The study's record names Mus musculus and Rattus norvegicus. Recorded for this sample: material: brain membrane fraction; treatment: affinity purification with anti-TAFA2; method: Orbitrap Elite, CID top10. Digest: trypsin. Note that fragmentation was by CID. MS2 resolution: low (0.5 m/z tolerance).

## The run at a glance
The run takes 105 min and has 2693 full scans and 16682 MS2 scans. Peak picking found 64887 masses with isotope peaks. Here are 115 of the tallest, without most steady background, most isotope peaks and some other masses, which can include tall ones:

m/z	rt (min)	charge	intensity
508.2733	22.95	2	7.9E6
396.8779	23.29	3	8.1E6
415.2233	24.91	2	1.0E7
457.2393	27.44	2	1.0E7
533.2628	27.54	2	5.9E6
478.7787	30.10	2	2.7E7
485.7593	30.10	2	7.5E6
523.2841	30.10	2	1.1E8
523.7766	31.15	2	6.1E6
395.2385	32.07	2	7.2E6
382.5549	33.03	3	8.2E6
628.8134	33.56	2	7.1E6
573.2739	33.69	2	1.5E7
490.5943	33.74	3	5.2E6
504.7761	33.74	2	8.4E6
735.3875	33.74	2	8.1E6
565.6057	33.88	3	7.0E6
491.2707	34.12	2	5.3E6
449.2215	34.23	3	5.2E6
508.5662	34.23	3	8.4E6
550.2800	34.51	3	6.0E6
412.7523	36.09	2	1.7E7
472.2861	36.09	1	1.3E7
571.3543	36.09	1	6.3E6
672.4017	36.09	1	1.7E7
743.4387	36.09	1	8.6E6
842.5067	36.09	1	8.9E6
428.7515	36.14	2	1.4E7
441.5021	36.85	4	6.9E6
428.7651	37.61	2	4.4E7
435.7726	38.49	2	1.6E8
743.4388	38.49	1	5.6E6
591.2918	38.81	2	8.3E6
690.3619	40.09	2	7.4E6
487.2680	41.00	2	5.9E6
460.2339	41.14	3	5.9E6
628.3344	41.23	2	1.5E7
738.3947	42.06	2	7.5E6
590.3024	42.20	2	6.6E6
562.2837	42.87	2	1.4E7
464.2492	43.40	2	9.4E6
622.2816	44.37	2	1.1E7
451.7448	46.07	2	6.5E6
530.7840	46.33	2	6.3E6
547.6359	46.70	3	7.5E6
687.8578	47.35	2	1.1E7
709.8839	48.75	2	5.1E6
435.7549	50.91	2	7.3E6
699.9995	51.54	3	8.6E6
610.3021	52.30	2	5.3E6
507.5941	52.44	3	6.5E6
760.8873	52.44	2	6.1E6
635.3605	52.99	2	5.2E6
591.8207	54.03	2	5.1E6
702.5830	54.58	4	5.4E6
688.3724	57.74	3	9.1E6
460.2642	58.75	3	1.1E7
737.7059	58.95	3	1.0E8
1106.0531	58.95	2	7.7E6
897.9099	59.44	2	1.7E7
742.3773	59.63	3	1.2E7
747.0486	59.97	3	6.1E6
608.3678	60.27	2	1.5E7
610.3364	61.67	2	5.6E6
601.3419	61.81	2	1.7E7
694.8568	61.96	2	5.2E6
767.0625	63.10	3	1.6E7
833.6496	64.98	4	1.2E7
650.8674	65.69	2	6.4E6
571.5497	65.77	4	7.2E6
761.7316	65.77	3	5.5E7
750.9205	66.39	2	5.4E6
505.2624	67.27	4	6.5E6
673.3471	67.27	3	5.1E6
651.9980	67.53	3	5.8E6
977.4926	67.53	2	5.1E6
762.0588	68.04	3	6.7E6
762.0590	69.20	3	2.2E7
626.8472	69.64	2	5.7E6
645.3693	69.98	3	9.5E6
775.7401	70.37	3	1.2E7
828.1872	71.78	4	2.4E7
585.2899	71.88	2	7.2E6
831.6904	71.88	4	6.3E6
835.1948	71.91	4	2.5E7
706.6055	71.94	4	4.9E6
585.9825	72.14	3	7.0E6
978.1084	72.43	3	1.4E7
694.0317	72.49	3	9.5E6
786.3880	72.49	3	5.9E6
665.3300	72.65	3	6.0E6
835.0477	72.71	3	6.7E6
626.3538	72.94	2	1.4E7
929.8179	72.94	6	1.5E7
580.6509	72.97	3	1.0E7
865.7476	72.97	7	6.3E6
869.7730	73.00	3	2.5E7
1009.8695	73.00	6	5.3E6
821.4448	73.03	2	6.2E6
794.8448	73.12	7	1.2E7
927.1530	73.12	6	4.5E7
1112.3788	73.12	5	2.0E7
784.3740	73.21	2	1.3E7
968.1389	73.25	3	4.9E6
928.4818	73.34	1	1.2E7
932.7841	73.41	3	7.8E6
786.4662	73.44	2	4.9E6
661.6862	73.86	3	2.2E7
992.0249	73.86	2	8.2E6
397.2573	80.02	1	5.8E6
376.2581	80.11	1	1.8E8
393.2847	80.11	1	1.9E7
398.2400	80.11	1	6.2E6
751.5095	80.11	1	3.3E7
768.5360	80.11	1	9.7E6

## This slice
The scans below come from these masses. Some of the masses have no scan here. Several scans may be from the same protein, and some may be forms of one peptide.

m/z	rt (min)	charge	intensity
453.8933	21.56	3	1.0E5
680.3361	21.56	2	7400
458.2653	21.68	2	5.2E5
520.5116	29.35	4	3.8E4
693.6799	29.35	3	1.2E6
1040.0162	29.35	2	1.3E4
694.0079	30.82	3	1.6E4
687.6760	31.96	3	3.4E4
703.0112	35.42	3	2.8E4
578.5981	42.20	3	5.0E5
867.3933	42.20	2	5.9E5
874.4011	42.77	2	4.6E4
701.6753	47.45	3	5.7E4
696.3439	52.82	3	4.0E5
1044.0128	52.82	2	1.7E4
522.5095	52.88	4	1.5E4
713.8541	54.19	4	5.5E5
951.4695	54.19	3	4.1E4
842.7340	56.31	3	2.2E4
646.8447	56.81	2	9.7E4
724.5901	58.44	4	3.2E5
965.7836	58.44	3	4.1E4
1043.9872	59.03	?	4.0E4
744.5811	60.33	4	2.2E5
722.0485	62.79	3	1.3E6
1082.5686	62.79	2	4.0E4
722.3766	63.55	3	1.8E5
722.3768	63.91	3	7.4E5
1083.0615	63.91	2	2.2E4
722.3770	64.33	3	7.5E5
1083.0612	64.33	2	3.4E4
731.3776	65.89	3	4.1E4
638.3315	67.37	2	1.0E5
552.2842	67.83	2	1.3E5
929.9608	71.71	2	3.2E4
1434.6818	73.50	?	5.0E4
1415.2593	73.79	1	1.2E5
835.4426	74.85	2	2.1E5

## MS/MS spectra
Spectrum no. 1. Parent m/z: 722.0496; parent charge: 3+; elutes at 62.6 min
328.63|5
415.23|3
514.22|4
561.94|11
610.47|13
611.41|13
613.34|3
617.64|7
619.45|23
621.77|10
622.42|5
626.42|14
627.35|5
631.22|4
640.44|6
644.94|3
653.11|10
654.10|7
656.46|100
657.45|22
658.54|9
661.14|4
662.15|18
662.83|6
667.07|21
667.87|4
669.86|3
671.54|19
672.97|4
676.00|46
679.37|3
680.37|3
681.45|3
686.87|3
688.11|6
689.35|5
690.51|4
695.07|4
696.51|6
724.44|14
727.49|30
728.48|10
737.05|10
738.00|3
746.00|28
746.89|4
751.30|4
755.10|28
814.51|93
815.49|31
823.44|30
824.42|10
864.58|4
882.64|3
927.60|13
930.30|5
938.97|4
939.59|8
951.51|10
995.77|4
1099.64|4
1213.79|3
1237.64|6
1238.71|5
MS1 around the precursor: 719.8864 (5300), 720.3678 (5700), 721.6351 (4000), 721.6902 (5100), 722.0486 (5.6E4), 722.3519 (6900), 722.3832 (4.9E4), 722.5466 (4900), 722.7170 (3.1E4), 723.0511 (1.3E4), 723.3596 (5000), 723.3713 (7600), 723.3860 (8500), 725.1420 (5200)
Peak assignments:
y6+	656.46
y7+	727.49
y8+	814.51
y9+	927.60
y11+	1099.64
y12+	1213.79
y13++	671.54
b6+	611.41
b7+	724.44
b8+	823.44
b9+	951.51
b11++	561.94
b12+	1237.64
b12++	619.45
b13++	676.00
b15++	755.10
b18++	882.64
b19++	938.97
b20++	995.77
b12-H2O++	610.47
b13-H2O++	667.07
b15-H2O++	746.00
y6+ M+1	657.45
y7+ M+1	728.48
y8+ M+1	815.49
b8+ M+1	824.42
b12+ M+1	1238.71
Leading candidate: DHSSLALVQNGDISAPSAILR, high
From: Ankyrin repeat domain-containing protein 40 (Ankrd40, Q5SUE8)

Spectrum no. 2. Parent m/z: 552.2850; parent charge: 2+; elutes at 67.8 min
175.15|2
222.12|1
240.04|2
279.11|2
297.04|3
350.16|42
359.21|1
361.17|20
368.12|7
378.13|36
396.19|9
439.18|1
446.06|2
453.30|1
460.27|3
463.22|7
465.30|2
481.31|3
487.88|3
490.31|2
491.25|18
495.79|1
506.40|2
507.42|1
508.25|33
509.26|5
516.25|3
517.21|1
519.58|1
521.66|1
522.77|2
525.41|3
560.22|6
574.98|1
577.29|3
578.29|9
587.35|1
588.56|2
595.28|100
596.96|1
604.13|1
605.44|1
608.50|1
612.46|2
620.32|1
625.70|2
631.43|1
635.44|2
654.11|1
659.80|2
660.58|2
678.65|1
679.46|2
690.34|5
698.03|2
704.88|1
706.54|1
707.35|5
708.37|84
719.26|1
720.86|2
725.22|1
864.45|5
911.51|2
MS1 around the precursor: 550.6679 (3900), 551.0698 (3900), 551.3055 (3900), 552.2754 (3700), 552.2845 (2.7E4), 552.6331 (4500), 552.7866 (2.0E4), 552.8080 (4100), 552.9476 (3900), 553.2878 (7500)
Peak assignments: nothing assigned
Leading candidate: no confident match

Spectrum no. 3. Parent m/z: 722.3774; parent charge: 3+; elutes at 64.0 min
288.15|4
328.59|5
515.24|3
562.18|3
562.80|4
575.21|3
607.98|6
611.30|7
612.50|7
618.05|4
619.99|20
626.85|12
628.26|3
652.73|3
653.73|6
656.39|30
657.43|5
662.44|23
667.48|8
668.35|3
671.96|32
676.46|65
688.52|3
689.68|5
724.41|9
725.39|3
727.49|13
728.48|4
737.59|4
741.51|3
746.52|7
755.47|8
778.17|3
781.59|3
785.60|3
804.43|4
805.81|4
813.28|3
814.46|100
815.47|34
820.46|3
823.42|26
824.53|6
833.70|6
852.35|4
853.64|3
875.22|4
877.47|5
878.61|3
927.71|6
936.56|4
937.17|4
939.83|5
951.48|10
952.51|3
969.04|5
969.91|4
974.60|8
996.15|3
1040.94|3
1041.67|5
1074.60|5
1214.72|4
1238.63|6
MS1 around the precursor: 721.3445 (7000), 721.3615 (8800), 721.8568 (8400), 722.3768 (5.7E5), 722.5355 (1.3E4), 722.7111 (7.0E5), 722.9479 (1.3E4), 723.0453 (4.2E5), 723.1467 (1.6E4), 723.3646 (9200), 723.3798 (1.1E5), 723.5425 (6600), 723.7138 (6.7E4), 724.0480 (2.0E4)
Relative to scan 1, this peptide measures about 0.98 Da heavier. The peaks in common include scan 1's b13++, b15++, b20++, y6+, y7+, y8+, y9+ and y13++.
Peak assignments:
y2+	288.15
y6+	656.39
y7+	727.49
y8+	814.46
y9+	927.71
y12+	1214.72
y12++	607.98
y13++	671.96
y15++	778.17
b6+	611.30
b7+	724.41
b8+	823.42
b9+	951.48
b12+	1238.63
b12++	619.99
b13++	676.46
b15++	755.47
b20++	996.15
y6+ M+1	657.43
b7+ M+1	725.39
y7+ M+1	728.48
y8+ M+1	815.47
b8+ M+1	824.53
b9+ M+1	952.51
Leading candidate: DHSSLALVQN[+0.9840]GDISAPSAILR, fairly high
From: Ankyrin repeat domain-containing protein 40 (Ankrd40, Q5SUE8)

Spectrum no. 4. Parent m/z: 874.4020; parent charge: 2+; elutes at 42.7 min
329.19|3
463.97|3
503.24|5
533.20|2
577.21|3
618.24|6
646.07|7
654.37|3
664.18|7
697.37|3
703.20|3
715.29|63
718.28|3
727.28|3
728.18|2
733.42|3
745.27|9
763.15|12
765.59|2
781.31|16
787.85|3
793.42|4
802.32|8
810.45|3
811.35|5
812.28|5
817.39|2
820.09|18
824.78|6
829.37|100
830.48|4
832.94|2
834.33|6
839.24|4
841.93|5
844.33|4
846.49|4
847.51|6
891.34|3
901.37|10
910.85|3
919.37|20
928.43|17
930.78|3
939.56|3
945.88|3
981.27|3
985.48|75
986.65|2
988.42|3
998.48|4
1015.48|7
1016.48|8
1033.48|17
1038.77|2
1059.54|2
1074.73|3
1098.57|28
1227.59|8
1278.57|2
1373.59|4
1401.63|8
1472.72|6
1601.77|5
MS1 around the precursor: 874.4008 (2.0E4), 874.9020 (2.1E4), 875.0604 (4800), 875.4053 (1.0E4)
Peak assignments:
y5+	618.24
y6+	715.29
y7+	829.37
y8+	928.43
y9+	985.48
y10+	1098.57
y11+	1227.59
y12+	1401.63
y13++	781.31
b6+	763.15
b8+	919.37
b9+	1033.48
b12+	1373.59
b13+	1472.72
b14+	1601.77
y6-H2O+	697.37
y7-H2O+	811.35
b3-H2O+	329.19
b6-H2O+	745.27
b7-H2O+	802.32
b8-H2O+	901.37
b9-H2O+	1015.48
b9-NH3+	1016.48
a8+	891.34
y7+ M+1	830.48
y9+ M+1	986.65
Leading candidate: VSC[+57.0215]C[+71.0371]ELGVNPDQVEK, medium
From: Ankyrin repeat domain-containing protein 40 (Ankrd40, Q5SUE8), if the peptide is right

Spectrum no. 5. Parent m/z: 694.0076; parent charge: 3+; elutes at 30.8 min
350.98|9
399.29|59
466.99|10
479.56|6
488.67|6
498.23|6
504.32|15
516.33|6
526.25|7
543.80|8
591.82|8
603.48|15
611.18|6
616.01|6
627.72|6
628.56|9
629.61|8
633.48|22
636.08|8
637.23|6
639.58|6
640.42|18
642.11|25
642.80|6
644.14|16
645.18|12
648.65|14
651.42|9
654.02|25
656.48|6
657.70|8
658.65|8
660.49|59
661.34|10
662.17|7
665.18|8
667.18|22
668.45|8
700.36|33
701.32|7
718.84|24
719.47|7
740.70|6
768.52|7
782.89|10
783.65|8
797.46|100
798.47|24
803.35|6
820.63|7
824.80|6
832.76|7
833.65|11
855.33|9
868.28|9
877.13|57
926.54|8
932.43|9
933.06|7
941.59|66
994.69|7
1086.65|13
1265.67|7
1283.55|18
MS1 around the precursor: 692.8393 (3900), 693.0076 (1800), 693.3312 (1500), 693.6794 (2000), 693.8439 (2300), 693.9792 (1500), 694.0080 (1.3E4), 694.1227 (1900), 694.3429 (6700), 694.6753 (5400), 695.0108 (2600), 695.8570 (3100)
Peak assignments:
y4+	504.32
y5+	603.48
y6+	700.36
y6++	350.98
y7+	797.46
y8+	926.54
y9+	1086.65
y9++	543.80
y11++	642.11
y13++	718.84
y14++	782.89
y15++	833.65
y16++	877.13
y17++	941.59
y18+++	660.49
b5+	516.33
b10+	994.69
b12+	1283.55
b16++	832.76
y3-H2O+ or y7++	399.29
y6+ M+1	701.32
Leading candidate: TPESTKPGPVC[+57.0215]Q[+0.9840]PPVSQNR, high
From: Ankyrin repeat domain-containing protein 40 (Ankrd40, Q5SUE8)

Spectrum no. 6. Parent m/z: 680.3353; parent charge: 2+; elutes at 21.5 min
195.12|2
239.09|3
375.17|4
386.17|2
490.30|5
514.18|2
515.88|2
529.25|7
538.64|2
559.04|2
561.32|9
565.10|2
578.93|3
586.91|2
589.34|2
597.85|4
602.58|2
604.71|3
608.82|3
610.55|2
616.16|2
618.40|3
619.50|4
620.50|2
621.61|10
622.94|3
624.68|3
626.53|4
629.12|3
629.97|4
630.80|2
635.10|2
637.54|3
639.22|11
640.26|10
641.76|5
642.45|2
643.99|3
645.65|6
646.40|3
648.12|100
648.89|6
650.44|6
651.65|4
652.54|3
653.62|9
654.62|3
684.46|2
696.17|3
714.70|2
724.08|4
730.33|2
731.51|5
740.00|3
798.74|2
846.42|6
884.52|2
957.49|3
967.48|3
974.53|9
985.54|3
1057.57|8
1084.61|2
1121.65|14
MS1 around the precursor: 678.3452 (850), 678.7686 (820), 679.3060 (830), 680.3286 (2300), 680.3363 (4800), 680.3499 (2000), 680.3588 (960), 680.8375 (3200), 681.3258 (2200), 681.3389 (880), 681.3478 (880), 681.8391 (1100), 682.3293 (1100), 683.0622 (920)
Peak assignments:
y3+	375.17
y4+	490.30
y5+	618.40
y6+	731.51
y7+	846.42
y8+	974.53
y9+	1121.65
y9++	561.32
y10++	629.97
b2+	239.09
b3+	386.17
b4+	514.18
b5+	629.12
b8+	985.54
b9+	1084.61
b8-H2O+	967.48
Leading candidate: THM[+15.9949]QDLKDVTR, high
From: Septin-4 (Septin4, P28661)

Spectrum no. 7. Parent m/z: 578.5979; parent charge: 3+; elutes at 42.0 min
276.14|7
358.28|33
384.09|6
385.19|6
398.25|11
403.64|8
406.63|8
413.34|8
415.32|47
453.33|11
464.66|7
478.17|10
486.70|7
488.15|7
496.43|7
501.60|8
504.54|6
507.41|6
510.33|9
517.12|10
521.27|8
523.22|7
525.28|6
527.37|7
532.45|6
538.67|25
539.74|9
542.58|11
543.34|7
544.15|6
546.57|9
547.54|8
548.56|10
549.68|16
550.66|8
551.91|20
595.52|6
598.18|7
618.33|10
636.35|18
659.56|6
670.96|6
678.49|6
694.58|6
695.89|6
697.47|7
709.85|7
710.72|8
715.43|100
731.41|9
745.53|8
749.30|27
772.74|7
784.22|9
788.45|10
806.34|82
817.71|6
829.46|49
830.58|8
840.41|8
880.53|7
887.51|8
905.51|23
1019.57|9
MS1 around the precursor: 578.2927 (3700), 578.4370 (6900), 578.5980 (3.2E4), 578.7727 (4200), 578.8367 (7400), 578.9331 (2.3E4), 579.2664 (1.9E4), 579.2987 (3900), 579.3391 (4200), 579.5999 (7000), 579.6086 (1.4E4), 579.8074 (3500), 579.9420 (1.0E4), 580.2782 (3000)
Peak assignments:
y2+	276.14
y5+	618.33
y6+	715.43
y7+	829.46
y7++	415.32
y12++	694.58
b5+	636.35
b6+	749.30
b7+	806.34
b8+	905.51
b8++	453.33
b9+	1019.57
b9++	510.33
y6-H2O+	697.47
b6-H2O+	731.41
y6++ or y3-NH3+	358.28
y10++ or b10-H2O++	549.68
y7+ M+1	830.58
Leading candidate: VSC[+57.0215]C[+57.0215]ELGVNPDQVEK, high
From: Ankyrin repeat domain-containing protein 40 (Ankrd40, Q5SUE8)

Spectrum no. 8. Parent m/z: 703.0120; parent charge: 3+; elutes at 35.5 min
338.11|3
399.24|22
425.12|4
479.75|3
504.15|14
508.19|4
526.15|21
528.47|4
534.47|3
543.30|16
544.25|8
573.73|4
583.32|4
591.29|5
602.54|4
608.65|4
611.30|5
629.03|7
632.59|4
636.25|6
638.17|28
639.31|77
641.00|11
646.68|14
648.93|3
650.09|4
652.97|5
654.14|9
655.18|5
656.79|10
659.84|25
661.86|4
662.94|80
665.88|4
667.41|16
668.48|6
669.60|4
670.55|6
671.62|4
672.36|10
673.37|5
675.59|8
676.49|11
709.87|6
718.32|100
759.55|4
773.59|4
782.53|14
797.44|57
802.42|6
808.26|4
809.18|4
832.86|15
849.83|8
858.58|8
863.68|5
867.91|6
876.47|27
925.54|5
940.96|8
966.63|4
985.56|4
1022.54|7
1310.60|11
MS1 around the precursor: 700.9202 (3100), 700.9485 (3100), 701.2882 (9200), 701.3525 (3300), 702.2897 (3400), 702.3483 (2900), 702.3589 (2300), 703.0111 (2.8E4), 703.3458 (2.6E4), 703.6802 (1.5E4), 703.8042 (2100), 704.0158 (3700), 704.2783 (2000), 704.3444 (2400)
Relative to scan 5, this peptide measures about 27.01 Da heavier. Shared peaks include scan 5's y4+, y7+, y9++ and y14++. Moved by the same mass: that scan's b12+ to 1310.60.
Peak assignments:
y4+	504.15
y7+	797.44
y8+	925.54
y9++	543.30
y13++	718.32
y14++	782.53
y15++	832.86
y16++	876.47
y17++	940.96
b6+	672.36
b10+	1022.54
b12+	1310.60
b15++	802.42
b3-H2O+	338.11
b4-H2O+	425.12
b5-H2O+	526.15
y3-H2O+ or y7++	399.24
b6+ M+1	673.37
Leading candidate: [+27.9949]-TPESTKPGPVC[+57.0215]QPPVSQNR, medium; T[+27.9949]PESTKPGPVC[+57.0215]QPPVSQNR, very low
These differ only in where the modification sits.
From: Ankyrin repeat domain-containing protein 40 (Ankrd40, Q5SUE8)

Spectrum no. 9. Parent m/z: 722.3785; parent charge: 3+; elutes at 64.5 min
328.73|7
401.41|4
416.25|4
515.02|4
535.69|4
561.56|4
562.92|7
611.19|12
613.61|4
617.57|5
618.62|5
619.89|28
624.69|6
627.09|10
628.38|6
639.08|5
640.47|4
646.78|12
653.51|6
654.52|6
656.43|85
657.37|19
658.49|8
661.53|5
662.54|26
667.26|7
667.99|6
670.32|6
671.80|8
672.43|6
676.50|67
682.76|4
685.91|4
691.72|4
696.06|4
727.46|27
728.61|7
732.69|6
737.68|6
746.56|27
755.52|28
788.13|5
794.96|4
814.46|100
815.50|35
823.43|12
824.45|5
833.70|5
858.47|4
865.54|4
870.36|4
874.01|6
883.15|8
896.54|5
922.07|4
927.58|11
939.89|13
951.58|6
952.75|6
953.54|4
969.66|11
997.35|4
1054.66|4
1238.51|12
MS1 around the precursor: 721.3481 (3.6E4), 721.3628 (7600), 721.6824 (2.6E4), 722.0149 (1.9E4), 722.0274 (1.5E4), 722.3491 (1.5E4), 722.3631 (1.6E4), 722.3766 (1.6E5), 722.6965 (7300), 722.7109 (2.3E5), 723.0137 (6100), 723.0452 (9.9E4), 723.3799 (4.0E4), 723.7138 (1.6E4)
Same precursor as scan 3. The peaks in common include that scan's b12++, b13++, b15++, y6+, y7+, y8+, y9+ and y13++.
Peak assignments:
y3+	401.41
y6+	656.43
y6++	328.73
y7+	727.46
y8+	814.46
y9+	927.58
y13++	671.80
b6+	611.19
b8+	823.43
b9+	951.58
b12+	1238.51
b12++	619.89
b13++	676.50
b15++	755.52
b19++	939.89
b15-H2O++	746.56
y6+ M+1	657.37
y7+ M+1	728.61
y8+ M+1	815.50
b8+ M+1	824.45
Leading candidate: DHSSLALVQN[+0.9840]GDISAPSAILR, fairly high
From: Ankyrin repeat domain-containing protein 40 (Ankrd40, Q5SUE8)

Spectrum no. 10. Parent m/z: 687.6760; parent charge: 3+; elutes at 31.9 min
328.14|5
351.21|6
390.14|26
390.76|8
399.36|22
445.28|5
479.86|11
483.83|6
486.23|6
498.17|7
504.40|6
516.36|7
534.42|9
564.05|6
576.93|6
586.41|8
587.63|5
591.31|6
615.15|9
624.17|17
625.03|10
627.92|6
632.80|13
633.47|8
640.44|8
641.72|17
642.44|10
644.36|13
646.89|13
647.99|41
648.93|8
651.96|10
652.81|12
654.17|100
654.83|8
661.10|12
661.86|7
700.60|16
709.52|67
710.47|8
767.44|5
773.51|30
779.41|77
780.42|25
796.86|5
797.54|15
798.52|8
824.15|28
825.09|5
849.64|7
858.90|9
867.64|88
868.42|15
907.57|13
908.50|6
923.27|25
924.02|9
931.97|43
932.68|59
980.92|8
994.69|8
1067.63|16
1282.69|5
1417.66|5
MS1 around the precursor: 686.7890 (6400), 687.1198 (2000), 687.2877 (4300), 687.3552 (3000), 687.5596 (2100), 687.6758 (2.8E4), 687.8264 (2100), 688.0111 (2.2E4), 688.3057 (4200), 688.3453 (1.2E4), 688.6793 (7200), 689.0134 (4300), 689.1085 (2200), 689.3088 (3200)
Peak assignments:
y4+	486.23
y7+	779.41
y8+	907.57
y9+	1067.63
y9++	534.42
y12++	661.10
y13+	1417.66
y13++	709.52
y14++	773.51
y15++	824.15
y16++	867.64
y17++	931.97
y18++	980.92
y18+++	654.17
b3+	328.14
b5+	516.36
b6+	644.36
b10+	994.69
b12+	1282.69
b12++	641.72
y12-H2O++	651.96
y13-H2O++	700.60
y11++ or b12-H2O++	632.80
y8+ M+1	908.50
Leading candidate: TPESTKPGPVC[+57.0215]QPPVS[-18.0106]QNR, low
From: Ankyrin repeat domain-containing protein 40 (Ankrd40, Q5SUE8), if the peptide is right

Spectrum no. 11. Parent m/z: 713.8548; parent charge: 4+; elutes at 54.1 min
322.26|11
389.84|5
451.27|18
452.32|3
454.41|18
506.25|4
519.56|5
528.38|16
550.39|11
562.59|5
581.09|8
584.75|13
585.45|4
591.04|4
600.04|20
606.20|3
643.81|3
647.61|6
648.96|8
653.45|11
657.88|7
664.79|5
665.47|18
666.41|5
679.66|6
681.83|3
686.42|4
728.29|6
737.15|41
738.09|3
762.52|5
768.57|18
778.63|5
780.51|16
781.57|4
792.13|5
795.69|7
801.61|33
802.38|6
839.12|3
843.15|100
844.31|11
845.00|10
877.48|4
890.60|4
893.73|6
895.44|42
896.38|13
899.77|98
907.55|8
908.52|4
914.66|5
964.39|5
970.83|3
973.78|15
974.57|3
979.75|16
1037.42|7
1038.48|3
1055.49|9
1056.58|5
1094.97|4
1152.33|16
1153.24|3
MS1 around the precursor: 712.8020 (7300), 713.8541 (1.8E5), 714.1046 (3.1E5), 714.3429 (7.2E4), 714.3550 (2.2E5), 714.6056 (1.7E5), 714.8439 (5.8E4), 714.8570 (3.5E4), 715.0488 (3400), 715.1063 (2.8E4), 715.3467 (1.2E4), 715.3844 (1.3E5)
Peak assignments:
y2+	322.26
y3+	451.27
y4+	550.39
y6+	780.51
y7+	895.44
y8+	1055.49
y8++	528.38
y9++	584.75
y16++	973.78
b7+	778.63
b7++	389.84
b8+	907.55
b8++	454.41
b13++	737.15
b15++	843.15
b16++	899.77
b16+++	600.04
b17++	979.75
b17+++	653.45
b20++	1152.33
b20+++	768.57
b21+++	801.61
y7-H2O+	877.48
b6+ or y5+	665.47
y3+ M+1	452.32
y6+ M+1	781.57
y7+ M+1	896.38
b8+ M+1	908.52
y8+ M+1	1056.58
Leading candidate: VARPQILEPRPQSPDLC[+57.0215]DDDVEFR, high
From: Septin-4 (Septin4, P28661)

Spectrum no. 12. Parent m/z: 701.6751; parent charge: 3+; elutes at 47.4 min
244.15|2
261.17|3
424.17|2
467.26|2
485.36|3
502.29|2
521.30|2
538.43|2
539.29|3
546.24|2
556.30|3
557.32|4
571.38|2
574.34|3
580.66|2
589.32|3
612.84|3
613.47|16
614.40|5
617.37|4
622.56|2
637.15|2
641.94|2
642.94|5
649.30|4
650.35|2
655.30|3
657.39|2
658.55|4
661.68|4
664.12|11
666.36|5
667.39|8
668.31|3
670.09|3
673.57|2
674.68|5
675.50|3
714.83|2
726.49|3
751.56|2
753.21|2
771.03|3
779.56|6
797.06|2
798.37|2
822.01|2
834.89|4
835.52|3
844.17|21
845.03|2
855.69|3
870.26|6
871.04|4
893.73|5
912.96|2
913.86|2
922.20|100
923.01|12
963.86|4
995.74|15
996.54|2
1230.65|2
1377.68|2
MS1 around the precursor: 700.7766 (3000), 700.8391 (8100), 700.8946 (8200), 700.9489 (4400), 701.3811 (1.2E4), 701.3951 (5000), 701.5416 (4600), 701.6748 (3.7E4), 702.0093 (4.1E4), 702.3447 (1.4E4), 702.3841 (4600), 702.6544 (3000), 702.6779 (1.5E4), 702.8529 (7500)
Peak assignments:
y5+	613.47
y6+	726.49
y7+	855.69
y12++	714.83
y13++	779.56
y14++	844.17
y15++	893.73
y16++	922.20
y17++	995.74
y17+++	664.12
b2+	261.17
y5+ M+1	614.40
Leading candidate: IM[+15.9949]GVEEADEEEEIPQLKK, high
From: Ankyrin repeat domain-containing protein 40 (Ankrd40, Q5SUE8)

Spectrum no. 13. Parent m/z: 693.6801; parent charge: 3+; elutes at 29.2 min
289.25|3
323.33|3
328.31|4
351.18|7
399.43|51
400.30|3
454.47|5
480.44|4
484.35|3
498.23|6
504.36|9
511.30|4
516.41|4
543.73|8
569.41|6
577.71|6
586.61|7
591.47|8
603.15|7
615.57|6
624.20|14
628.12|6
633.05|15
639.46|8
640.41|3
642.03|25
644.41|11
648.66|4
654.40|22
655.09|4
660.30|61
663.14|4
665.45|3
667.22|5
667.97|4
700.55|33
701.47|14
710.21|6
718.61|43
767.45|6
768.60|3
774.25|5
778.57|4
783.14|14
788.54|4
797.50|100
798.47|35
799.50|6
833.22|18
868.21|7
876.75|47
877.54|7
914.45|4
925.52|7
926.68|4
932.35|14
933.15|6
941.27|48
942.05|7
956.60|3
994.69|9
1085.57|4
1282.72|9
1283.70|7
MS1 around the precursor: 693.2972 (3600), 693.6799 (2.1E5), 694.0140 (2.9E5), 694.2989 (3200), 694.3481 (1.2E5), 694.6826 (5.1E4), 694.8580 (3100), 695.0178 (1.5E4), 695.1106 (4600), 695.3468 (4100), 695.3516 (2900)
Compared with scan 5, this peptide measures about 0.98 Da lighter. Recurring here: that scan's y6+, y7+, y9++, y13++, y15++, y16++, y17++ and y18+++.
Peak assignments:
y2+	289.25
y4+	504.36
y6+	700.55
y7+	797.50
y8+	925.52
y9+	1085.57
y9++	543.73
y13++	718.61
y15++	833.22
y16++	876.75
y17++	941.27
y18+++	660.30
b3+	328.31
b5+	516.41
b6+	644.41
b10+	994.69
b12+	1282.72
b12++	642.03
b15++	788.54
y7++ or y3-H2O+	399.43
b12-H2O++ or y11-NH3++	633.05
y18-H2O+++ or y18-NH3+++	654.40
y17-H2O++ or y17-NH3++	932.35
y6+ M+1	701.47
y8+ M+1	926.68
b12+ M+1	1283.70
Leading candidate: TPESTKPGPVC[+57.0215]QPPVSQNR, high
From: Ankyrin repeat domain-containing protein 40 (Ankrd40, Q5SUE8)

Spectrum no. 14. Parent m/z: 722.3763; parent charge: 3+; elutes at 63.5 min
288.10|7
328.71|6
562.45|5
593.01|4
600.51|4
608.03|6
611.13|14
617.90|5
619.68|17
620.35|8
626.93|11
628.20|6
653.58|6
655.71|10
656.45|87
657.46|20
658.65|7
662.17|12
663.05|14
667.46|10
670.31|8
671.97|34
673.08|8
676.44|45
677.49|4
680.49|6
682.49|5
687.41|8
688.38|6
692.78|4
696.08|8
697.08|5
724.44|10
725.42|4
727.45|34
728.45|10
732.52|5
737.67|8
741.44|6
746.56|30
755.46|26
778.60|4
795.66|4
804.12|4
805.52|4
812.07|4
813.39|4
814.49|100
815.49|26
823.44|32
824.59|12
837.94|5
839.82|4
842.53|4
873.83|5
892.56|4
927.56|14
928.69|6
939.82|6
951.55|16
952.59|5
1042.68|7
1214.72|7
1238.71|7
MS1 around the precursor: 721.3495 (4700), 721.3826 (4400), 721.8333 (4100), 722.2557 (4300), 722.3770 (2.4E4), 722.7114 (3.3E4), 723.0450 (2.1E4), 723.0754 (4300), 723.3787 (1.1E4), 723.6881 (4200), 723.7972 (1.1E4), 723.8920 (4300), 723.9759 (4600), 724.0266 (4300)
The same precursor as scan 3 and at about the same time. The peaks in common include that scan's b15++, y6+, y7+, y8+, y9+, y12+, y12++ and y13++.
Peak assignments:
y6+	656.45
y6++	328.71
y7+	727.45
y8+	814.49
y9+	927.56
y10+	1042.68
y12+	1214.72
y12++	608.03
y13++	671.97
y16++	813.39
b7+	724.44
b8+	823.44
b9+	951.55
b11++	562.45
b12+	1238.71
b12++	619.68
b13++	676.44
b15++	755.46
b16++	804.12
y13-H2O++	663.05
b13-H2O++	667.46
b15-H2O++	746.56
y6+ M+1	657.46
b7+ M+1	725.42
y7+ M+1	728.45
y8+ M+1	815.49
b8+ M+1	824.59
y9+ M+1	928.69
b9+ M+1	952.59
Leading candidate: DHSSLALVQN[+0.9840]GDISAPSAILR, high
From: Ankyrin repeat domain-containing protein 40 (Ankrd40, Q5SUE8)

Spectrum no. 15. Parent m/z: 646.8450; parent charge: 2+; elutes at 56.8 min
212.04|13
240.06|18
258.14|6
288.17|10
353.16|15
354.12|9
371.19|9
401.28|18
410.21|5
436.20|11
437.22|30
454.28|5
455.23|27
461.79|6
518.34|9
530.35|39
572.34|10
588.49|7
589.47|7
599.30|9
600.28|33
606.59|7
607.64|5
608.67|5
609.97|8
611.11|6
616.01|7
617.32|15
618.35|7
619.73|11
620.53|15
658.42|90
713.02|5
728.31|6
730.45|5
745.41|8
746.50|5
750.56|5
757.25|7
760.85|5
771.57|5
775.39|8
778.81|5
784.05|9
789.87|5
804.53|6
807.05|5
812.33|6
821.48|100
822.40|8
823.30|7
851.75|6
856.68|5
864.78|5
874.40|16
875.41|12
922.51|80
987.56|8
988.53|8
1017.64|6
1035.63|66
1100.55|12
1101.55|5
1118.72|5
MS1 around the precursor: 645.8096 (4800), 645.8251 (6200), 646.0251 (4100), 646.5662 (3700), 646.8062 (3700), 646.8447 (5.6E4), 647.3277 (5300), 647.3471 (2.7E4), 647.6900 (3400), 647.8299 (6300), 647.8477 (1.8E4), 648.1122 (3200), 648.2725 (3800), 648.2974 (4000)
Peak assignments:
y2+	288.17
y3+	401.28
y4+	530.35
y5+	658.42
y6+	821.48
y7+	922.51
y7++	461.79
y8+	1035.63
y8++	518.34
b2+	258.14
b3+	371.19
b9+	1118.72
y6-NH3+	804.53
y8-H2O+	1017.64
b2-H2O+	240.06
b3-H2O+	353.16
b4-H2O+	454.28
b4-NH3+	455.23
b5-H2O+	617.32
b6-H2O+	745.41
b7-H2O+	874.40
b8-H2O+	987.56
b9-H2O+	1100.55
y6+ M+1	822.40
Leading candidate: QELTYQELLR, high
From: Ankyrin repeat domain-containing protein 40 (Ankrd40, Q5SUE8)

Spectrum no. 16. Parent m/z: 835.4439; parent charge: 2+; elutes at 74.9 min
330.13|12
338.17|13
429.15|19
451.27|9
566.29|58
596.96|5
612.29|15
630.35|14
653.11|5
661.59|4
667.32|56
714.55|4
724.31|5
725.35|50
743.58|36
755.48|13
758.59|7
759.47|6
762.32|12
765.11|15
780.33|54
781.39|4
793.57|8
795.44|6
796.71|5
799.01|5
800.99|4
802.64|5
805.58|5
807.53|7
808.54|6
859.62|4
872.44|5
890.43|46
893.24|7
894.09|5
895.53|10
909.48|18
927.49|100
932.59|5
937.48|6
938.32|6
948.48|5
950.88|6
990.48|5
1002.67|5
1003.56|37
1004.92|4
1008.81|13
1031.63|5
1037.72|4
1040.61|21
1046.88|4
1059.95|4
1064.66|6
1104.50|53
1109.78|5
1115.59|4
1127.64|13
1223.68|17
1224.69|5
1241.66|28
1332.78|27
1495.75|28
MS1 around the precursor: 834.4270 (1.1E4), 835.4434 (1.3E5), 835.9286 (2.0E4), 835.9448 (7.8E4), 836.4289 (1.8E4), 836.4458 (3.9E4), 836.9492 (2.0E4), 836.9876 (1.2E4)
Peak assignments:
y2+	338.17
y3+	451.27
y4+	566.29
y5+	667.32
y6+	780.33
y7+	927.49
y8+	1040.61
y9+	1127.64
y10+	1241.66
b3+	330.13
b4+	429.15
b6+	630.35
b7+	743.58
b8+	890.43
b9+	1003.56
b10+	1104.50
b12+	1332.78
b13+	1495.75
y6-H2O+	762.32
y7-H2O+	909.48
y10-H2O+	1223.68
b6-H2O+	612.29
b7-H2O+	725.35
b8-H2O+	872.44
y6+ M+1	781.39
Leading candidate: [+27.9949]-STLVNSLFLTDLYR, fairly high
From: Septin-4 (Septin4, P28661)

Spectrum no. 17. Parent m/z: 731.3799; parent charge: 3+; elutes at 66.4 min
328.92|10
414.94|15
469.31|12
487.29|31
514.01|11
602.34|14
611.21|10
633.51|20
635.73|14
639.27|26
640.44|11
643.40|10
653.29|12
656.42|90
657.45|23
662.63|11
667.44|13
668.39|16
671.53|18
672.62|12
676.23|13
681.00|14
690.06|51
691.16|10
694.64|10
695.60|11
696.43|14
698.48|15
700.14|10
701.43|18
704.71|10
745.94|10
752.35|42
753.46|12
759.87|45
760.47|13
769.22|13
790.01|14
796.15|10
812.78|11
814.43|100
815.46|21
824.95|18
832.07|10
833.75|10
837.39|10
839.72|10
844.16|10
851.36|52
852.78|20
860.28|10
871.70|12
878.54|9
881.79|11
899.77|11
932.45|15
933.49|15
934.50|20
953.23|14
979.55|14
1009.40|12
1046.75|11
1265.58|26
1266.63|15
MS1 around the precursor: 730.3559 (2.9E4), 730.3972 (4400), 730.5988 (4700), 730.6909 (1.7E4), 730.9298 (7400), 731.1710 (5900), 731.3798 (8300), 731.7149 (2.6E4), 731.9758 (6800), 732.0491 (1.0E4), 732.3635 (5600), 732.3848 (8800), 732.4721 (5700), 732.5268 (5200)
Peak assignments:
y6+	656.42
y6++	328.92
y8+	814.43
y13++	671.53
b6+	639.27
b7+	752.35
b8+	851.36
b9+	979.55
b12+	1265.58
b12++	633.51
b13++	690.06
b19++	953.23
b13-H2O++	681.00
b15-H2O++	759.87
b6+ M+1	640.44
y6+ M+1	657.45
b7+ M+1	753.46
y8+ M+1	815.46
b12+ M+1	1266.63
Leading candidate: [+27.9949]-DHSSLALVQNGDISAPSAILR, low; DHS[+27.9949]SLALVQNGDISAPSAILR, very low; DHSS[+27.9949]LALVQNGDISAPSAILR, very low
These differ only in where the modification sits.
From: Ankyrin repeat domain-containing protein 40 (Ankrd40, Q5SUE8), if the peptide is right

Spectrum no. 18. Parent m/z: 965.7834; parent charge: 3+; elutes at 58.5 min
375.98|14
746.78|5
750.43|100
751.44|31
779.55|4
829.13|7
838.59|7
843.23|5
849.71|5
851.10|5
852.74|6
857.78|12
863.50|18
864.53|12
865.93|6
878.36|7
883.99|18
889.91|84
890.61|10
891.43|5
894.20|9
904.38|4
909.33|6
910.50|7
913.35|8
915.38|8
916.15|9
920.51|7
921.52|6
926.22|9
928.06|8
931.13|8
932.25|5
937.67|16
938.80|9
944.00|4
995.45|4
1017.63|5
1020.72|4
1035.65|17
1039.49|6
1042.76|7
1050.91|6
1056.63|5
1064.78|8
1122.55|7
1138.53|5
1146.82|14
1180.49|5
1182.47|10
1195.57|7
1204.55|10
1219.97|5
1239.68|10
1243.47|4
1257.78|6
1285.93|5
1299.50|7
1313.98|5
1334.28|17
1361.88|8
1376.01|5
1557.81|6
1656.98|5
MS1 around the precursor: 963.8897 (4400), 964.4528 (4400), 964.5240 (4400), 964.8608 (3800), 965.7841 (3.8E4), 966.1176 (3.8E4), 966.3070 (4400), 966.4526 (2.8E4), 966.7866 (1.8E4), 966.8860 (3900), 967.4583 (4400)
Peak assignments:
y6+	750.43
y6++	375.98
y7+	863.50
y9+	1035.65
y10+	1182.47
y11+	1239.68
y16++	937.67
y20++	1146.82
y21++	1204.55
y23++	1334.28
y23+++	889.91
y24+++	928.06
b13++	779.55
b16++	931.13
b15++ or y22+++	857.78
y7+ M+1	864.53
Leading candidate: LDPYDSSEDDKEYVGFATLPNQVHR, high
From: Septin-4 (Septin4, P28661)

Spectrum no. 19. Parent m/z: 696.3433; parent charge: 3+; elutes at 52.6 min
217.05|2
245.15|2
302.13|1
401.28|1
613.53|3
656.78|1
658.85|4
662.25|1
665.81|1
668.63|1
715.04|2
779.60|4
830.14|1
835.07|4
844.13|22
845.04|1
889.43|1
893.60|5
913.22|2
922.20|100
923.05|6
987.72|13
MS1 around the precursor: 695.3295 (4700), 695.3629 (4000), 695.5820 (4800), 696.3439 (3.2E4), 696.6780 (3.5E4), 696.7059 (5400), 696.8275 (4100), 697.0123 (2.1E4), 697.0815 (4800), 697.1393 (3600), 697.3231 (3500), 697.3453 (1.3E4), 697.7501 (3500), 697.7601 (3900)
Relative to scan 12, this peptide measures about 16.00 Da lighter. Recurring here: that scan's y5+, y13++, y14++, y15++ and y16++. Moved by the same mass, divided by the ion's charge: scan 12's b2+ to 245.15, y17++ to 987.72, y17+++ to 658.85.
Peak assignments:
y5+	613.53
y13++	779.60
y14++	844.13
y15++	893.60
y16++	922.20
y17++	987.72
y17+++	658.85
b2+	245.15
y14-H2O++	835.07
a2+	217.05
Leading candidate: IMGVEEADEEEEIPQLKK, fairly high
From: Ankyrin repeat domain-containing protein 40 (Ankrd40, Q5SUE8)

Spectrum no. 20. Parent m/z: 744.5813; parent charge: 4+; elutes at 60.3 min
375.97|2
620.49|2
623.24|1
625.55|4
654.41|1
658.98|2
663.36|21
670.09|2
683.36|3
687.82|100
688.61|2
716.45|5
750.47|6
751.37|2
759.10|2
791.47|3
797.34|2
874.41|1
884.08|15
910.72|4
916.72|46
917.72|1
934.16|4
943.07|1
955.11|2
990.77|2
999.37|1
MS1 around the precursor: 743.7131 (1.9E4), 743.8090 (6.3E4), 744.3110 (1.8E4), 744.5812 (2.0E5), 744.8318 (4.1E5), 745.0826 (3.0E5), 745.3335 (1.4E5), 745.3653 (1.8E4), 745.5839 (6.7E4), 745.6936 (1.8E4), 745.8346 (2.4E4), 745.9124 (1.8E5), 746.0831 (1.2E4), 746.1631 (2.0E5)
Peak assignments:
y6+	750.47
y6++	375.97
y12++	670.09
y16+++	625.55
y20+++	791.47
y23+++	916.72
a6+	663.36
y22+++ or y23-H3PO4+++	884.08
Leading candidate: LDPYDSS[+79.9663]EDDKEYVGFATLPNQVHR, low; LDPYDS[+79.9663]SEDDKEYVGFATLPNQVHR, low
These differ only in where the modification sits.
From: Septin-4 (Septin4, P28661), if the peptide is right

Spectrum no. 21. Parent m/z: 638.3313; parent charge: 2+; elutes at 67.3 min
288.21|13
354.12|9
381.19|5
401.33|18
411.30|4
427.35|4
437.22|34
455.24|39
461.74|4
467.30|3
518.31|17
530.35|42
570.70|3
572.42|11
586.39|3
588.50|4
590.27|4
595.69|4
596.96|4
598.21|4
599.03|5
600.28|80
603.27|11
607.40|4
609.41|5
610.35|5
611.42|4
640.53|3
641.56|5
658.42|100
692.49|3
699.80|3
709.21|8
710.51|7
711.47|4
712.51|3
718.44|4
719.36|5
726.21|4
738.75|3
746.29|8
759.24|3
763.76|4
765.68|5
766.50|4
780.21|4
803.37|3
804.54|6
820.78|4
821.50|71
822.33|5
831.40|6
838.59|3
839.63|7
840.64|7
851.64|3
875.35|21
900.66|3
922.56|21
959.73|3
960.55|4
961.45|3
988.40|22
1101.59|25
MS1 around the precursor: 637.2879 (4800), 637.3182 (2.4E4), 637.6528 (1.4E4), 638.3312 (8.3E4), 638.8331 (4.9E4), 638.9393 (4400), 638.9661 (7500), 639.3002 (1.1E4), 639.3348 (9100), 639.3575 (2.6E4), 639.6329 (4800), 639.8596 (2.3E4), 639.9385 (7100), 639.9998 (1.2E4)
Compared with scan 15, this peptide measures about 17.03 Da lighter. Shared peaks include scan 15's y2+, y3+, y4+, y5+, y6+, y7+, y7++ and y8++. Moved by the same mass: scan 15's b3+ to 354.12, b9+ to 1101.59.
Peak assignments:
y2+	288.21
y3+	401.33
y4+	530.35
y5+	658.42
y6+	821.50
y6++	411.30
y7+	922.56
y7++	461.74
y8++	518.31
b3+	354.12
b4+	455.24
b6+	746.29
b7+	875.35
b8+	988.40
b9+	1101.59
y6-H2O+	803.37
y6-NH3+	804.54
b4-H2O+	437.22
b5-H2O+	600.28
a5+	590.27
y6+ M+1	822.33
Leading candidate: [-17.0265]-QELTYQELLR, high
From: Ankyrin repeat domain-containing protein 40 (Ankrd40, Q5SUE8)

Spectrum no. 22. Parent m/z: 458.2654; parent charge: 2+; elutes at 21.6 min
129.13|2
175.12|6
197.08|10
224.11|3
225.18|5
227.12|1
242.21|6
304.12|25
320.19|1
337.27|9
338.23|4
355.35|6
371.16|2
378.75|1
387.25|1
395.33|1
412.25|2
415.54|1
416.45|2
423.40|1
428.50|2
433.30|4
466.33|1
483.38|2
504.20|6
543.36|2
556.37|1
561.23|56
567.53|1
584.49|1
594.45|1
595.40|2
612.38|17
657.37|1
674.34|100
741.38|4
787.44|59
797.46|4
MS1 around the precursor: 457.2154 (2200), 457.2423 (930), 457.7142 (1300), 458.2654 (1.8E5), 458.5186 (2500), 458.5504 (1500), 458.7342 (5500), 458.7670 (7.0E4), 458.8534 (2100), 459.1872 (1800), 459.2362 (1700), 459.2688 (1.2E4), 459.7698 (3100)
Peak assignments:
y1+	175.12
y2+	304.12
y3+	433.30
y4+	504.20
y5+	561.23
y6+	674.34
y7+	787.44
b2+	242.21
b3+	355.35
b6+	612.38
b7+	741.38
b2-H2O+	224.11
b2-NH3+	225.18
b3-H2O+	337.27
Leading candidate: KLLGAEER, high
From: Septin-4 (Septin4, P28661)

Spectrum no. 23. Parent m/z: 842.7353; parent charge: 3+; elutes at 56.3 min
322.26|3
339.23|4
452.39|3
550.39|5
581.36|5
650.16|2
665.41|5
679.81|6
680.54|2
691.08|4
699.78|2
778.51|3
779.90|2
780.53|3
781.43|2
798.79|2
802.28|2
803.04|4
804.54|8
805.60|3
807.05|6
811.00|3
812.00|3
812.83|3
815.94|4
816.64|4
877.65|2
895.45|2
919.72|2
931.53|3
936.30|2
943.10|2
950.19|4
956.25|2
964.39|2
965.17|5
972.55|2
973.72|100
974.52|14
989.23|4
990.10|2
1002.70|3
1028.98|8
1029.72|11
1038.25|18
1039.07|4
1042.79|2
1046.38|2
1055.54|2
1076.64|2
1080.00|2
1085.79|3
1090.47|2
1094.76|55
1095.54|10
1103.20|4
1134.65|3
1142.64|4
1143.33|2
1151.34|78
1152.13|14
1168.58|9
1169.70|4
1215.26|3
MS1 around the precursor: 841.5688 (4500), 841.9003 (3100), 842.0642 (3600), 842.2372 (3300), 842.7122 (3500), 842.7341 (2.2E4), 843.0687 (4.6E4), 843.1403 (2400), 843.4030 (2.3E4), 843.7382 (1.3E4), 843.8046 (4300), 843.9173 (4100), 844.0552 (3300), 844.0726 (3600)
Compared with scan 11, this peptide measures about 326.21 Da lighter. Recurring here: scan 11's y4+, y6+, y7+, y8+ and y16++. Moved by the same mass, divided by the ion's charge: that scan's b7+ to 452.39 (b4+ here), b8+ to 581.36 (b5+ here), b20++ to 989.23 (b17++ here).
Peak assignments:
y4+	550.39
y5+	665.41
y6+	780.53
y7+	895.45
y8+	1055.54
y9+	1168.58
y11++	691.08
y16++	973.72
y17++	1038.25
y18++	1094.76
y19++	1151.34
y20++	1215.26
b3+	339.23
b4+	452.39
b5+	581.36
b17++	989.23
b19++	1103.20
y17-H2O++	1028.98
y20-H2O+++	804.54
b18-H2O++ or y17-NH3++	1029.72
y6+ M+1	781.43
y9+ M+1	1169.70
Leading candidate: PQILEPRPQSPDLC[+57.0215]DDDVEFR, high
From: Septin-4 (Septin4, P28661)

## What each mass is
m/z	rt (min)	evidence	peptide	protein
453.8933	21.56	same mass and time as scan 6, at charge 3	THM[+15.9949]QDLKDVTR	Septin4
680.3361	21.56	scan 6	THM[+15.9949]QDLKDVTR	Septin4
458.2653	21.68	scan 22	KLLGAEER	Septin4
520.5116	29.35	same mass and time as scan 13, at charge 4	TPESTKPGPVC[+57.0215]QPPVSQNR	Ankrd40
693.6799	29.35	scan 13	TPESTKPGPVC[+57.0215]QPPVSQNR	Ankrd40
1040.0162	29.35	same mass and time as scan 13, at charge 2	TPESTKPGPVC[+57.0215]QPPVSQNR	Ankrd40
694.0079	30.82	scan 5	TPESTKPGPVC[+57.0215]Q[+0.9840]PPVSQNR	Ankrd40
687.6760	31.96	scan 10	TPESTKPGPVC[+57.0215]QPPVS[-18.0106]QNR (only a guess)	Ankrd40, if the peptide is right
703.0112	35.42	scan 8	[+27.9949]-TPESTKPGPVC[+57.0215]QPPVSQNR (site uncertain)	Ankrd40
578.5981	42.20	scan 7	VSC[+57.0215]C[+57.0215]ELGVNPDQVEK	Ankrd40
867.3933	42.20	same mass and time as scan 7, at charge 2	VSC[+57.0215]C[+57.0215]ELGVNPDQVEK	Ankrd40
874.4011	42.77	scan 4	VSC[+57.0215]C[+71.0371]ELGVNPDQVEK (uncertain)	Ankrd40, if the peptide is right
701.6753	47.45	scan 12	IM[+15.9949]GVEEADEEEEIPQLKK	Ankrd40
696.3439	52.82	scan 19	IMGVEEADEEEEIPQLKK	Ankrd40
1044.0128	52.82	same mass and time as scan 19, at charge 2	IMGVEEADEEEEIPQLKK	Ankrd40
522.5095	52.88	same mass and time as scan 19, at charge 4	IMGVEEADEEEEIPQLKK	Ankrd40
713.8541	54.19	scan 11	VARPQILEPRPQSPDLC[+57.0215]DDDVEFR	Septin4
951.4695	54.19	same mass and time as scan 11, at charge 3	VARPQILEPRPQSPDLC[+57.0215]DDDVEFR	Septin4
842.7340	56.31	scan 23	PQILEPRPQSPDLC[+57.0215]DDDVEFR	Septin4
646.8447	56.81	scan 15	QELTYQELLR	Ankrd40
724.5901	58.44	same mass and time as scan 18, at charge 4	LDPYDSSEDDKEYVGFATLPNQVHR	Septin4
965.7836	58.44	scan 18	LDPYDSSEDDKEYVGFATLPNQVHR	Septin4
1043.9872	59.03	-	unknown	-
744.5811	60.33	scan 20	LDPYDSS[+79.9663]EDDKEYVGFATLPNQVHR (only a guess)	Septin4, if the peptide is right
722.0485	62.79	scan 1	DHSSLALVQNGDISAPSAILR	Ankrd40
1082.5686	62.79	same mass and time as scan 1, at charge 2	DHSSLALVQNGDISAPSAILR	Ankrd40
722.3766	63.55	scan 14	DHSSLALVQN[+0.9840]GDISAPSAILR	Ankrd40
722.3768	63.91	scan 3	DHSSLALVQN[+0.9840]GDISAPSAILR	Ankrd40
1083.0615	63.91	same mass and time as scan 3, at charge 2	DHSSLALVQN[+0.9840]GDISAPSAILR	Ankrd40
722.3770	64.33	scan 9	DHSSLALVQN[+0.9840]GDISAPSAILR	Ankrd40
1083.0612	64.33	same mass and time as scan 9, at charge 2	DHSSLALVQN[+0.9840]GDISAPSAILR	Ankrd40
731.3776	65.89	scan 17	[+27.9949]-DHSSLALVQNGDISAPSAILR (only a guess)	Ankrd40, if the peptide is right
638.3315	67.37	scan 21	[-17.0265]-QELTYQELLR	Ankrd40
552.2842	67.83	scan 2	unknown	-
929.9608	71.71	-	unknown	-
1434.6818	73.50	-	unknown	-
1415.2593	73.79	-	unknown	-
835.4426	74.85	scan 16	[+27.9949]-STLVNSLFLTDLYR	Septin4

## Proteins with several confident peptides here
- Scans 1, 3, 5, 7, 8, 9, 12, 13, 14, 15, 19 and 21: 5 peptides of Ankyrin repeat domain-containing protein 40 (Ankrd40, Q5SUE8). These scans cover residues 92-109, 174-213 and 280-304 of its 363 residues. Scans 4, 10 and 17 may belong here too.
- Scans 6, 11, 16, 18, 22 and 23: 6 peptides of Septin-4 (Septin4, P28661). These scans cover residues 56-79, 112-136, 158-171, 174-181 and 390-400 of its 478 residues. Scan 20 may belong here too.